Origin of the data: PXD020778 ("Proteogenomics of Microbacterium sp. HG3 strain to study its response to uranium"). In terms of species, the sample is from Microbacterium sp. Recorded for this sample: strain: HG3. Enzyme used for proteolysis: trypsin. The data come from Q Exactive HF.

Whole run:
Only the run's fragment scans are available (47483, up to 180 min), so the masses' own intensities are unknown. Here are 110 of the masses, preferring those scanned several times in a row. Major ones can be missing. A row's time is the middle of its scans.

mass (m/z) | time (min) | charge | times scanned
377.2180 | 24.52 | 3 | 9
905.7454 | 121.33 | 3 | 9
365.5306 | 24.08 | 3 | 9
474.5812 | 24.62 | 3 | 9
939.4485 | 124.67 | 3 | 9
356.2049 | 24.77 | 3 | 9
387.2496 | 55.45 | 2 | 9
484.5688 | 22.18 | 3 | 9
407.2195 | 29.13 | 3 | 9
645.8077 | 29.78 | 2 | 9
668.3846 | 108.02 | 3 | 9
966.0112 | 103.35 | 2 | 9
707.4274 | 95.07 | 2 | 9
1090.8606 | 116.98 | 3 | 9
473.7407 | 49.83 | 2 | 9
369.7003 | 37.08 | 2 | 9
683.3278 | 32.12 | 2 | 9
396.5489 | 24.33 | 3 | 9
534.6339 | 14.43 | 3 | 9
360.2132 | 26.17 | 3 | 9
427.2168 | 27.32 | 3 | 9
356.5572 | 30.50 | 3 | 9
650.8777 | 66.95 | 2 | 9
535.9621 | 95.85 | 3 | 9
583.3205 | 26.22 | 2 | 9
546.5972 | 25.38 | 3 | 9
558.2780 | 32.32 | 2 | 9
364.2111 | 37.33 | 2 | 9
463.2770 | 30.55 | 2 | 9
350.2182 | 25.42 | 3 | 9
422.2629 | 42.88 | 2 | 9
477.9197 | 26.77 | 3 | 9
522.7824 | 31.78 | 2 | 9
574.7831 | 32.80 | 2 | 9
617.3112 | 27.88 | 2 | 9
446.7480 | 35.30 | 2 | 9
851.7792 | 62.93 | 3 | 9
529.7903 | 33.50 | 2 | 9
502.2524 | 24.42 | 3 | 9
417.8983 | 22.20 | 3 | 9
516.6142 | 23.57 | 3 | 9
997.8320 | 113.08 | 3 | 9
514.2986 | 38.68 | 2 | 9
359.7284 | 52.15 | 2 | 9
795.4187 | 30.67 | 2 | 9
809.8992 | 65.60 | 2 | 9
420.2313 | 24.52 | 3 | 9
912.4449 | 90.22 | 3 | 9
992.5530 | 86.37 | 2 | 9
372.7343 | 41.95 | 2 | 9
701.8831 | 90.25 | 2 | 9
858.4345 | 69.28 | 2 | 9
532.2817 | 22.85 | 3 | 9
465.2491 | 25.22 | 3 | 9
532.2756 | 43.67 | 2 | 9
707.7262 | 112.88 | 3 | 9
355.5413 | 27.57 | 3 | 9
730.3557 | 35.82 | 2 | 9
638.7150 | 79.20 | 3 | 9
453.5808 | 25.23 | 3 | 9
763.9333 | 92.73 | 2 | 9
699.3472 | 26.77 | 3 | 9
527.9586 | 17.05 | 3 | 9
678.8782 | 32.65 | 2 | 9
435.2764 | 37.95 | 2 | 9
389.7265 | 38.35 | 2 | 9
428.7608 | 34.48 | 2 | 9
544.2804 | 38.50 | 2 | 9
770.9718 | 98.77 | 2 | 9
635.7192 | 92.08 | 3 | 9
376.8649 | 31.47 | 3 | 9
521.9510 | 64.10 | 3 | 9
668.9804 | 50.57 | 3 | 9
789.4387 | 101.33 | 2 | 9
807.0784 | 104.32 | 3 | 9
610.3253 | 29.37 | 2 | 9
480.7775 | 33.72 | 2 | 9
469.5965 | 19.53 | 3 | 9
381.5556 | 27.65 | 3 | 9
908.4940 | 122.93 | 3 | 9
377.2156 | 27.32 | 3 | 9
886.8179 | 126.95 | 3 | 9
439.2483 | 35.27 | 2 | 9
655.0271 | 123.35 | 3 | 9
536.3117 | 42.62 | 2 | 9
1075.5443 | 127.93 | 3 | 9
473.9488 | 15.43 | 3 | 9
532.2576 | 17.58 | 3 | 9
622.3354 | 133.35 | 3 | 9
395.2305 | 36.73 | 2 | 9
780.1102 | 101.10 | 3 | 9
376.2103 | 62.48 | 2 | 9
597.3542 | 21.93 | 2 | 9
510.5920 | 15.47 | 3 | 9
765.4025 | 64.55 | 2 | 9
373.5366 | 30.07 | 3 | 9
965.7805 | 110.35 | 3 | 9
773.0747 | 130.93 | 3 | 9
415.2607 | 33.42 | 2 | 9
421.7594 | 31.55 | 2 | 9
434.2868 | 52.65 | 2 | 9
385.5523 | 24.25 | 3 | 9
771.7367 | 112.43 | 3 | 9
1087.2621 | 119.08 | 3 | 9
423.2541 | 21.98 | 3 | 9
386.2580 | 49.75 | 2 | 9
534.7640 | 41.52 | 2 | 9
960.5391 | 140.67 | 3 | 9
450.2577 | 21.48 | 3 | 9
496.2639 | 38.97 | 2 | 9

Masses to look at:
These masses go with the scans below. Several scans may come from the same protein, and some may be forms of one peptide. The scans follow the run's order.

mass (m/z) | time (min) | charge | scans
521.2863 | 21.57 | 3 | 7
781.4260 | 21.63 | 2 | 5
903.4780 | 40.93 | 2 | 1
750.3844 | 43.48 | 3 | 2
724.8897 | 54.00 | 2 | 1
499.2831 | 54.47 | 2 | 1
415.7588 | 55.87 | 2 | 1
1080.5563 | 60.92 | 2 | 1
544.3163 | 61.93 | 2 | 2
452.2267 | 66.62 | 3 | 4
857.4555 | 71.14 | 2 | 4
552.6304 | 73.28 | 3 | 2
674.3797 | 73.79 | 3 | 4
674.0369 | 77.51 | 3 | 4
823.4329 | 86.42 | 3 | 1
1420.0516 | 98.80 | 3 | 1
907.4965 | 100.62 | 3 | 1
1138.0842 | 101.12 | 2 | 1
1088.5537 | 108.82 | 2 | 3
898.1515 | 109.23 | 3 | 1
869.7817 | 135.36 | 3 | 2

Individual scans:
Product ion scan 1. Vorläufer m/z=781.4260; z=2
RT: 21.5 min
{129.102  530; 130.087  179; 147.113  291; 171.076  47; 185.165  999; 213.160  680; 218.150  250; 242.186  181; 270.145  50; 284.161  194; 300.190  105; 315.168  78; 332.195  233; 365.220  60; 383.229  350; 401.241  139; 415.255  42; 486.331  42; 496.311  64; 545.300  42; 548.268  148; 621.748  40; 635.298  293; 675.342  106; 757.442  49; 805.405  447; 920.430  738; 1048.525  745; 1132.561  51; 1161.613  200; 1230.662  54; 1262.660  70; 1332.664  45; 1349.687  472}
Suggested sequence: IVSTLKDGISSENAK (confidence 0.50); IVSTIKDGISSENAK (confidence 0.50)
The I/L forms fit the peaks equally well.
From: YajQ family cyclic di-GMP-binding protein (NMQ05_14680, A0ACD4B4C5, Microbacterium maritypicum)
Assignments (best match):
- 129.10: y1-H2O
- 130.09: y1-NH3
- 147.11: y1
- 185.17: a2
- 213.16: b2
- 218.15: y2
- 242.19: internal LK
- 300.19: b3
- 315.17: y3-NH3
- 332.20: y3
- 383.23: b4-H2O
- 401.24: b4
- 496.31: b5-H2O
- 548.27: y5
- 635.30: y6
- 675.34: y13^2
- 757.44: b7
- 805.41: y8
- 920.43: y9
- 1048.53: y10
- 1161.61: y11
- 1230.66: b12
- 1262.66: y12
- 1332.66: y13-NH3
- 1349.69: y13

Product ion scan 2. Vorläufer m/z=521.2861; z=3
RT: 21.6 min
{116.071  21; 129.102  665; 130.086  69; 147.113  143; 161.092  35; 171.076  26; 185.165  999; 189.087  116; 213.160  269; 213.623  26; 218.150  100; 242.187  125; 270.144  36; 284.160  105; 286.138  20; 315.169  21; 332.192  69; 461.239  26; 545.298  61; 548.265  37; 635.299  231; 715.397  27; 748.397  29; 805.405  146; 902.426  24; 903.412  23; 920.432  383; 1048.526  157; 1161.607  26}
Suggested sequence: IVSTLKDGISSENAK (confidence 0.50); IVSTIKDGISSENAK (confidence 0.50)
The I/L forms fit the peaks equally well.
From: YajQ family cyclic di-GMP-binding protein (NMQ05_14680, A0ACD4B4C5, Microbacterium maritypicum)
Assignments (best match):
- 129.10: y1-H2O
- 130.09: y1-NH3
- 147.11: y1
- 161.09: internal ST-CO
- 171.08: internal ST-H2O
- 185.17: a2
- 189.09: internal ST
- 213.16: b2
- 218.15: y2
- 242.19: internal LK
- 286.14: internal DGI
- 315.17: y3-NH3
- 332.19: y3
- 461.24: y4
- 548.27: y5
- 635.30: y6
- 805.41: y8
- 902.43: y9-H2O
- 903.41: y9-NH3
- 920.43: y9
- 1048.53: y10
- 1161.61: y11

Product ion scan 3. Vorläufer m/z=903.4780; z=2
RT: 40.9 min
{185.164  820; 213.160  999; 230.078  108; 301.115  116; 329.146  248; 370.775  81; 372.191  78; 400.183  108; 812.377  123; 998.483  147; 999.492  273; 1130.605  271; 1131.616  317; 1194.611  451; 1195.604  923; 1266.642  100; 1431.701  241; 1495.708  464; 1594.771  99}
Suggested sequence: VLVGGNAPVSVQSM[Oxidation]TTTK isolated at M+1 (confidence 0.40); VLVGGDAPVSVQSM[Oxidation]TTTK (confidence 0.20); something unlisted (confidence 0.40)
More than one sequence is compatible with the scan.
Assignments (best match):
- 185.16: a2
- 213.16: b2
- 812.38: y7
- 998.48: y9
- 999.49: y9 13C
- 1130.61: y11-CH4SO
- 1131.62: y11-CH4SO 13C
- 1194.61: y11

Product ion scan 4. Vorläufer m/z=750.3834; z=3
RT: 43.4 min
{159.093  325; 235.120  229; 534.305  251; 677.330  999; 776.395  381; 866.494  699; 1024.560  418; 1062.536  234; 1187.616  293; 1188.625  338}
Suggested sequence: KATSSAMVQSAYSAPHVTVWK (confidence 0.90)
From: Dihydrolipoamide acetyltransferase component of pyruvate dehydrogenase complex (MLI01_03260, A0A4Y4B106, Microbacterium maritypicum)
Assignments:
- 159.09: imm(W)
- 235.12: internal PH
- 534.31: internal PHVTV
- 677.33: b7
- 776.40: b8
- 866.49: y7
- 1024.56: y9
- 1062.54: b11
- 1187.62: y10
- 1188.63: y10 13C

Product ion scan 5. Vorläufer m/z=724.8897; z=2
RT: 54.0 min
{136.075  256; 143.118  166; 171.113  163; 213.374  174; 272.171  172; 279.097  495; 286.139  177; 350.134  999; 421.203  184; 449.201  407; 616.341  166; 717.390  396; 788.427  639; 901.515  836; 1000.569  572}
Suggested sequence: YDAVVIATGSTVPR (confidence 0.99)
From: Glutamate synthase subunit beta (NMQ05_08940, A0ACD4BB32, Microbacterium maritypicum)
Assignments:
- 136.08: imm(Y)
- 143.12: internal AV-CO
- 171.11: internal AV
- 272.17: y2
- 279.10: b2
- 286.14: internal DAV
- 350.13: b3
- 449.20: b4
- 616.34: y6
- 717.39: y7
- 788.43: y8
- 901.52: y9
- 1000.57: y10

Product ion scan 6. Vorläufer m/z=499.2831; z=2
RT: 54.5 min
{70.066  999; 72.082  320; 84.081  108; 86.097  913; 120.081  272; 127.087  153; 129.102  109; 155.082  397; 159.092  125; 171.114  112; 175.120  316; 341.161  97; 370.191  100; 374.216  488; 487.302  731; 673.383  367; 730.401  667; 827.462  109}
Suggested sequence: LGPGWLAQR (confidence 0.99)
From: Thiol reductant ABC exporter subunit CydD (cydD, A0AAD3ZZ18, Microbacterium maritypicum)
Assignments:
- 70.07: imm(P)
- 86.10: imm(L/I)
- 127.09: internal GP-CO
- 155.08: internal GP
- 159.09: imm(W)
- 171.11: b2
- 175.12: y1
- 341.16: internal PGW
- 374.22: y3
- 487.30: y4
- 673.38: y5
- 730.40: y6
- 827.46: y7

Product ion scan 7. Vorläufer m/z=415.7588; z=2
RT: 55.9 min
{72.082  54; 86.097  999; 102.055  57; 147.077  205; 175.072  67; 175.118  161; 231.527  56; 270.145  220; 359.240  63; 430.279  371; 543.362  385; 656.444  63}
Suggested sequence: SSLLAALR (confidence 0.99)
From: Thiol reductant ABC exporter subunit CydD (cydD, A0AAD3ZZ18, Microbacterium maritypicum)
Assignments:
- 86.10: imm(L/I)
- 147.08: a2
- 175.07: b2
- 175.12: y1
- 270.15: b3-H2O
- 359.24: y3
- 430.28: y4
- 543.36: y5
- 656.44: y6

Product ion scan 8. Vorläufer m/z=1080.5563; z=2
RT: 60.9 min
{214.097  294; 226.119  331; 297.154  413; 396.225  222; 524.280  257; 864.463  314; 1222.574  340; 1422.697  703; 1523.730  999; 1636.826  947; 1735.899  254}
Suggested sequence: GAPQAVLTSIDNEPEHLAAAR (confidence 0.90)
From: Class I SAM-dependent methyltransferase (PWF71_10995, A0AAJ5SHE0, Microbacterium maritypicum)
Assignments:
- 226.12: b3
- 297.15: internal APQ
- 396.23: internal PQAV
- 524.28: b6
- 864.46: y8
- 1222.57: y11
- 1422.70: y13
- 1523.73: y14
- 1636.83: y15
- 1735.90: y16

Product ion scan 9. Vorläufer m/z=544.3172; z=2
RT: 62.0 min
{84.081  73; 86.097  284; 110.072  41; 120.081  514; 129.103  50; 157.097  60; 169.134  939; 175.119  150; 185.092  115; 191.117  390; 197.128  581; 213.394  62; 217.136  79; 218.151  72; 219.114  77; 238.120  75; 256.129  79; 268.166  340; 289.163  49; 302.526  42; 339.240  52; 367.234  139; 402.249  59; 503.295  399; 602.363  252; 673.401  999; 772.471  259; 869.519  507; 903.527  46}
Suggested sequence: AFPVAVTIGGR (confidence 0.99)
From: a variant or close relative of Uncharacterized protein (MLI01_22980, A0A4Y4BBX6, Microbacterium maritypicum)
Assignments:
- 86.10: imm(L/I)
- 120.08: imm(F)
- 169.13: internal PV-CO
- 175.12: y1
- 191.12: a2
- 197.13: internal PV
- 219.11: b2
- 268.17: internal PVA
- 289.16: y3
- 367.23: internal PVAV
- 402.25: y4
- 503.30: y5
- 602.36: y6
- 673.40: y7
- 772.47: y8
- 869.52: y9

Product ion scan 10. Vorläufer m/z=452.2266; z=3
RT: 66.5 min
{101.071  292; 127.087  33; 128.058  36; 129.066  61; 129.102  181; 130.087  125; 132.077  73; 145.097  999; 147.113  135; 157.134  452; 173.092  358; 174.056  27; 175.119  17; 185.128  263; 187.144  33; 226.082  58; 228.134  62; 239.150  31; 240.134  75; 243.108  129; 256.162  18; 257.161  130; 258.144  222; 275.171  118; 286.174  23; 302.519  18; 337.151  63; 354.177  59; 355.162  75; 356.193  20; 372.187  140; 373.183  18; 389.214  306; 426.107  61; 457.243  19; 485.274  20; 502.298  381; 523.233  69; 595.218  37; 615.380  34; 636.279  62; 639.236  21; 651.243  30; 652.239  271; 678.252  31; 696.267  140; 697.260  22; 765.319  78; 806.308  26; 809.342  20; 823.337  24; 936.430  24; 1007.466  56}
Suggested sequence: not identified

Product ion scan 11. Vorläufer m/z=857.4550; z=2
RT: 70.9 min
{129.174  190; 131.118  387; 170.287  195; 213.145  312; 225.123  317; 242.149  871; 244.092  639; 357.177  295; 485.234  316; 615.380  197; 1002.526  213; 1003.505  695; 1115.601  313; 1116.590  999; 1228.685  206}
Suggested sequence: ADLGLEIGQEVDSVIR (confidence 0.60); something unlisted (confidence 0.40)
From: Uncharacterized protein (MLI01_22980, A0A4Y4BBX6, Microbacterium maritypicum), if the peptide is right
Assignments:
- 357.18: b4
- 1002.53: y9
- 1115.60: y10

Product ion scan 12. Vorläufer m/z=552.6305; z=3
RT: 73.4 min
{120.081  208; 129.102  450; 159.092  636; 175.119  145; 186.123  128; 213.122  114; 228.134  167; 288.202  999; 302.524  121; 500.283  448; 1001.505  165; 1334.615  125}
Suggested sequence: AGVEIGKDISWPDLR (confidence 0.90)
From: Glutamate synthase subunit beta (NMQ05_08940, A0ACD4BB32, Microbacterium maritypicum)
Assignments:
- 159.09: imm(W)
- 175.12: y1
- 186.12: internal GK
- 228.13: b3
- 288.20: y2
- 500.28: y4
- 1001.51: y8

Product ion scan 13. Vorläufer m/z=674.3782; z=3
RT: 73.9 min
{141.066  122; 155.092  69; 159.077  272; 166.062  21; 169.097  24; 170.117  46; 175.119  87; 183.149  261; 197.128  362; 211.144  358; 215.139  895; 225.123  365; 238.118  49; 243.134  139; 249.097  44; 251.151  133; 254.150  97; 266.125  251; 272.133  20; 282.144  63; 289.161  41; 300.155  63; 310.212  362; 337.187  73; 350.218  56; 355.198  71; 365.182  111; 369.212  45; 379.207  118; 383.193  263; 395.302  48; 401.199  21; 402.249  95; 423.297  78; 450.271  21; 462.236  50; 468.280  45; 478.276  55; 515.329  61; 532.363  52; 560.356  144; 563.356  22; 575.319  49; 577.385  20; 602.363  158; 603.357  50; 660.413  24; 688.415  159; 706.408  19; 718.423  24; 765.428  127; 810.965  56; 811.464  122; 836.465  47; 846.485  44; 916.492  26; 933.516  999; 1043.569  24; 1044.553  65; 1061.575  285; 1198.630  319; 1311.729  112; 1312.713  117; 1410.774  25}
Suggested sequence: ELGTPLVIHQPAYSILNR (confidence 0.99)
Assignments:
- 141.07: internal GT-H2O
- 159.08: internal GT
- 169.10: internal PA
- 175.12: y1
- 183.15: internal PL-CO
- 211.14: internal PL
- 215.14: a2
- 225.12: b2-H2O
- 243.13: b2
- 251.15: internal IH
- 266.13: internal HQ
- 272.13: y2-NH3
- 282.14: b3-H2O
- 289.16: y2
- 300.16: b3
- 310.21: internal PLV
- 350.22: internal VIH
- 369.21: internal LGTP
- 379.21: internal IHQ
- 383.19: b4-H2O
- 401.20: b4
- 402.25: y3
- 423.30: internal PLVI
- 478.28: internal VIHQ
- 515.33: y4
- 560.36: internal PLVIH
- 602.36: y5
- 688.42: internal PLVIHQ
- 765.43: y6
- 810.97: y14^2
- 836.47: y7
- 916.49: y8-NH3
- 933.52: y8
- 1043.57: y9-H2O
- 1044.55: y9-NH3
- 1061.58: y9
- 1198.63: y10
- 1311.73: y11
- 1410.77: y12

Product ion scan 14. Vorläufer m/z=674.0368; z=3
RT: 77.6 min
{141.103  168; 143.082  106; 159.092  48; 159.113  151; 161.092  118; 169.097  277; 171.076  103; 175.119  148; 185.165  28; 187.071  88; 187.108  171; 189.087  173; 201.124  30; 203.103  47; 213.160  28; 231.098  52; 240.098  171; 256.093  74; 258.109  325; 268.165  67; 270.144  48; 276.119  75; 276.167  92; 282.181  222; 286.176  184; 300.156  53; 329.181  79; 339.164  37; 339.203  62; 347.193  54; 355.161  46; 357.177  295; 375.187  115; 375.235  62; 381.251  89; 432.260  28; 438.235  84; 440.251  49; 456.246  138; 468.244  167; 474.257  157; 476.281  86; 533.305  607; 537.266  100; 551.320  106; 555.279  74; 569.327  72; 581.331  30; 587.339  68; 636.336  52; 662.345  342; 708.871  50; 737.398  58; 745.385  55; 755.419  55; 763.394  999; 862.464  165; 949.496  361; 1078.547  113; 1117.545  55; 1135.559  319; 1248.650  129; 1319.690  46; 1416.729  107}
Suggested sequence: no reliable match

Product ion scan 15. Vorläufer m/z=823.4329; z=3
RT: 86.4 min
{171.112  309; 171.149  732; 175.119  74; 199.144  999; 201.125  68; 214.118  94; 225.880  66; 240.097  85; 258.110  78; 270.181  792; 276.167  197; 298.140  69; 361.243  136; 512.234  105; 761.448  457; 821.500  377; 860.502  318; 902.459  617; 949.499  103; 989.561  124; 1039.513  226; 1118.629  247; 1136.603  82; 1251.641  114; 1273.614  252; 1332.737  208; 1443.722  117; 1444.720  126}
Suggested sequence: not identified
Part of the spectrum fits: VVAVEQGDLLGLSFHPEITGETR, 3+, precursor 823.10. Ions: y1 175.12, b2 199.14, b3 270.18, y2 276.17, y8 902.46, y9 1039.51, y11 1273.61, y13 1443.72

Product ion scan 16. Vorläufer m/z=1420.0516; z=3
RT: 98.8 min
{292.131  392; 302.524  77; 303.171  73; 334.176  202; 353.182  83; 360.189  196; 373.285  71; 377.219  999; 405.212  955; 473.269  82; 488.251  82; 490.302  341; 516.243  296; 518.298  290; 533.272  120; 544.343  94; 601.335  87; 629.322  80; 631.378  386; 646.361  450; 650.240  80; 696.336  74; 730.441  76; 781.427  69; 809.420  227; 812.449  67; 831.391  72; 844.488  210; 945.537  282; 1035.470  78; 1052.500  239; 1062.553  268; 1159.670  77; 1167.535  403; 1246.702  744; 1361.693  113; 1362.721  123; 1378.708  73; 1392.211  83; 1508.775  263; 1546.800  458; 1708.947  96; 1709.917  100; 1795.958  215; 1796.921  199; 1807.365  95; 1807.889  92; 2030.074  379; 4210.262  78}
Suggested sequence: LAGYLQYNEDPIVSSDIVHNPHSSIFDSTLTNVSGNLIK (confidence 0.90)
Assignments:
- 292.13: internal QY
- 334.18: internal GYL
- 373.29: y3
- 377.22: a4
- 405.21: b4
- 473.27: y9^2
- 490.30: a5
- 518.30: b5
- 544.34: y5
- 629.32: b6-NH3
- 631.38: y6
- 646.36: b6
- 730.44: y7
- 781.43: a7
- 809.42: b7
- 844.49: y8
- 945.54: y9
- 1035.47: b9-NH3
- 1052.50: b9
- 1159.67: y11
- 1167.54: b10
- 1246.70: y12
- 1508.78: y14
- 1795.96: y17
- 2030.07: y19

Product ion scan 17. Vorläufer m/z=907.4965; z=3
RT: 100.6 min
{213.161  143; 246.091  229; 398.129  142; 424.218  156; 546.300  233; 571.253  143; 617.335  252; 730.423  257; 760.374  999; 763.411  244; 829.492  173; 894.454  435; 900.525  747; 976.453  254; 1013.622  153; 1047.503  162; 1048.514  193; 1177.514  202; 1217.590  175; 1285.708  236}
Suggested sequence: AHALELGAMPVSASVGSQIAVLAAATGAR isolated at M+1 (confidence 0.70); AHAIELGAMPISAAVGSQIAVLAAATGAR isolated at M+3 (confidence 0.15)
More than one sequence is compatible with the scan.
Assignments (best match):
- 213.16: internal VL
- 546.30: y6
- 617.34: y7
- 730.42: y8
- 763.41: b8
- 829.49: y9
- 894.45: b9
- 900.53: y10
- 1013.62: y11
- 1285.71: y14

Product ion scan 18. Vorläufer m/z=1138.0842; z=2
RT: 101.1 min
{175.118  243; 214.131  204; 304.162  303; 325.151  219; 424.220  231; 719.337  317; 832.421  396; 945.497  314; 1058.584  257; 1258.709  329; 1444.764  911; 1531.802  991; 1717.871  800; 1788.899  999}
Suggested sequence: GTGASIAWSGESILIIANTEER (confidence 0.99)
From: YajQ family cyclic di-GMP-binding protein (NMQ05_14680, A0ACD4B4C5, Microbacterium maritypicum)
Assignments:
- 175.12: y1
- 304.16: y2
- 719.34: y6
- 832.42: y7
- 945.50: y8
- 1058.58: y9
- 1258.71: y11
- 1444.76: y13
- 1531.80: y14
- 1717.87: y15
- 1788.90: y16

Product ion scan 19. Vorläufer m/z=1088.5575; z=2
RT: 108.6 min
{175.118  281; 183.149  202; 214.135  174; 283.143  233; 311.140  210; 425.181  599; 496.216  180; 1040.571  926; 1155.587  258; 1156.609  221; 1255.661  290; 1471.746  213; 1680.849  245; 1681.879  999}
Suggested sequence: YFNAPLSEVDPEIAQVLDR (confidence 0.90)
Assignments:
- 175.12: y1
- 283.14: a2
- 311.14: b2
- 425.18: b3
- 496.22: b4
- 1040.57: y9
- 1155.59: y10
- 1680.85: y15

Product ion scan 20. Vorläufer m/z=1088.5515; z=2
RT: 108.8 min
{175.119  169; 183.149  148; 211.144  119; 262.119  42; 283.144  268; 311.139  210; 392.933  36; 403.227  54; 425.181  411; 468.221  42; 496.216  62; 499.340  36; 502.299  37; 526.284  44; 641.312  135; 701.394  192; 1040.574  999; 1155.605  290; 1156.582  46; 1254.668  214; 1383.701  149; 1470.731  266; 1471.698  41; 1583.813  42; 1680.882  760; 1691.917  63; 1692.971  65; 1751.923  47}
Same precursor as scan 19 and at about the same time. The peaks in common include that scan's b2, b3, b4, y1, y9, y10 and y15.
Suggested sequence: YFNAPLSEVDPEIAQVLDR (confidence 0.99)
Assignments:
- 175.12: y1
- 183.15: internal PL-CO
- 211.14: internal PL
- 262.12: internal FN
- 283.14: a2
- 311.14: b2
- 403.23: y3
- 425.18: b3
- 468.22: a4
- 496.22: b4
- 502.30: y4
- 526.28: internal PLSEV
- 641.31: internal PLSEVD
- 701.39: y6
- 1040.57: y9
- 1155.61: y10
- 1254.67: y11
- 1383.70: y12
- 1470.73: y13
- 1583.81: y14
- 1680.88: y15
- 1751.92: y16

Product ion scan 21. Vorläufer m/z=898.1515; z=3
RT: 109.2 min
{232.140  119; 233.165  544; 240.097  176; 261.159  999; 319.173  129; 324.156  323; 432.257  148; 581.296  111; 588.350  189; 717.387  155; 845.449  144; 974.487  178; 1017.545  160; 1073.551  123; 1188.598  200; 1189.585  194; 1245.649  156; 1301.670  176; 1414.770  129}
Suggested sequence: LFIPPEPVQQQIIDVEQEGVLSGR isolated at M+1 (confidence 0.80); LFIPPEPVQQEIIDVEQEGVLSGR (confidence 0.05)
More than one sequence is compatible with the scan.
Assignments (best match):
- 232.14: y2
- 233.17: a2
- 261.16: b2
- 319.17: y3
- 324.16: internal PPE
- 432.26: y4
- 588.35: y6
- 717.39: y7
- 845.45: y8
- 974.49: y9
- 1073.55: y10
- 1188.60: y11
- 1301.67: y12
- 1414.77: y13

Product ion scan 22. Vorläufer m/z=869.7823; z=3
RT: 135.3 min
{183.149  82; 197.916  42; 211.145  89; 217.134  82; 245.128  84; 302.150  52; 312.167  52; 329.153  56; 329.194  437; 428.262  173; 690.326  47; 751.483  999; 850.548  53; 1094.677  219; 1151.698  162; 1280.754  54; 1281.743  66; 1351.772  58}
Suggested sequence: TSAFTAFAEAMQAEGPFVPLIVPGR (confidence 0.90)
Assignments:
- 183.15: internal PL-CO
- 211.15: internal PL
- 217.13: internal PF-CO
- 245.13: internal PF
- 302.15: internal GPF
- 312.17: y3-NH3
- 329.19: y3
- 428.26: y4
- 751.48: y7
- 850.55: y8
- 1094.68: y10
- 1151.70: y11
- 1280.75: y12
- 1351.77: y13

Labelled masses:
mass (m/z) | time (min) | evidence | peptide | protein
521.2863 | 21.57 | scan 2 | IVSTLKDGISSENAK (I or L uncertain) | YajQ family cyclic di-GMP-binding protein (A0ACD4B4C5)
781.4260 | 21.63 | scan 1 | IVSTLKDGISSENAK (I or L uncertain) | YajQ family cyclic di-GMP-binding protein (A0ACD4B4C5)
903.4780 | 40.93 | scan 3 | VLVGGNAPVSVQSM[Oxidation]TTTK isolated at M+1 (only a guess) | -
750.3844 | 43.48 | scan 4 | KATSSAMVQSAYSAPHVTVWK | Dihydrolipoamide acetyltransferase component of pyruvate dehydrogenase complex (A0A4Y4B106)
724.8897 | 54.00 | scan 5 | YDAVVIATGSTVPR | Glutamate synthase subunit beta (A0ACD4BB32)
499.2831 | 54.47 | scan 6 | LGPGWLAQR | cydD
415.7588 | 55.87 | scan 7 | SSLLAALR | cydD
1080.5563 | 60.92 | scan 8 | GAPQAVLTSIDNEPEHLAAAR | Class I SAM-dependent methyltransferase (A0AAJ5SHE0)
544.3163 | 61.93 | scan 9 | AFPVAVTIGGR | a variant or close relative of Uncharacterized protein (A0A4Y4BBX6)
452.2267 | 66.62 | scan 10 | unassigned | -
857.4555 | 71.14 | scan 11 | ADLGLEIGQEVDSVIR (uncertain) | Uncharacterized protein (A0A4Y4BBX6), if the peptide is right
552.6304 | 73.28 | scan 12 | AGVEIGKDISWPDLR | Glutamate synthase subunit beta (A0ACD4BB32)
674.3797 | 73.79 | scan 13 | ELGTPLVIHQPAYSILNR | -
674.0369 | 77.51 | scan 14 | unassigned | -
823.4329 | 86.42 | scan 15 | unassigned | -
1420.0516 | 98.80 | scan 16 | LAGYLQYNEDPIVSSDIVHNPHSSIFDSTLTNVSGNLIK | -
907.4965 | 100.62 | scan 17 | AHALELGAMPVSASVGSQIAVLAAATGAR isolated at M+1 (uncertain) | -
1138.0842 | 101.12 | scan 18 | GTGASIAWSGESILIIANTEER | YajQ family cyclic di-GMP-binding protein (A0ACD4B4C5)
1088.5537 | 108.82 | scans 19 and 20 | YFNAPLSEVDPEIAQVLDR | -
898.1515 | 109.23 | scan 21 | LFIPPEPVQQQIIDVEQEGVLSGR isolated at M+1 (uncertain) | -
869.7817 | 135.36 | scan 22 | TSAFTAFAEAMQAEGPFVPLIVPGR | -

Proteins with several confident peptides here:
- Scans 1, 2 and 18: 2 peptides of YajQ family cyclic di-GMP-binding protein (NMQ05_14680, A0ACD4B4C5, Microbacterium maritypicum). These scans cover residues 36-57 and 93-107 of its 162 residues.
- Scans 5 and 12: 2 peptides of Glutamate synthase subunit beta (NMQ05_08940, A0ACD4BB32, Microbacterium maritypicum). These scans cover residues 213-227 and 230-243 of its 488 residues.
- Scans 6 and 7: 2 peptides of Thiol reductant ABC exporter subunit CydD (cydD, A0AAD3ZZ18, Microbacterium maritypicum). These scans cover residues 100-108 and 394-401 of its 560 residues.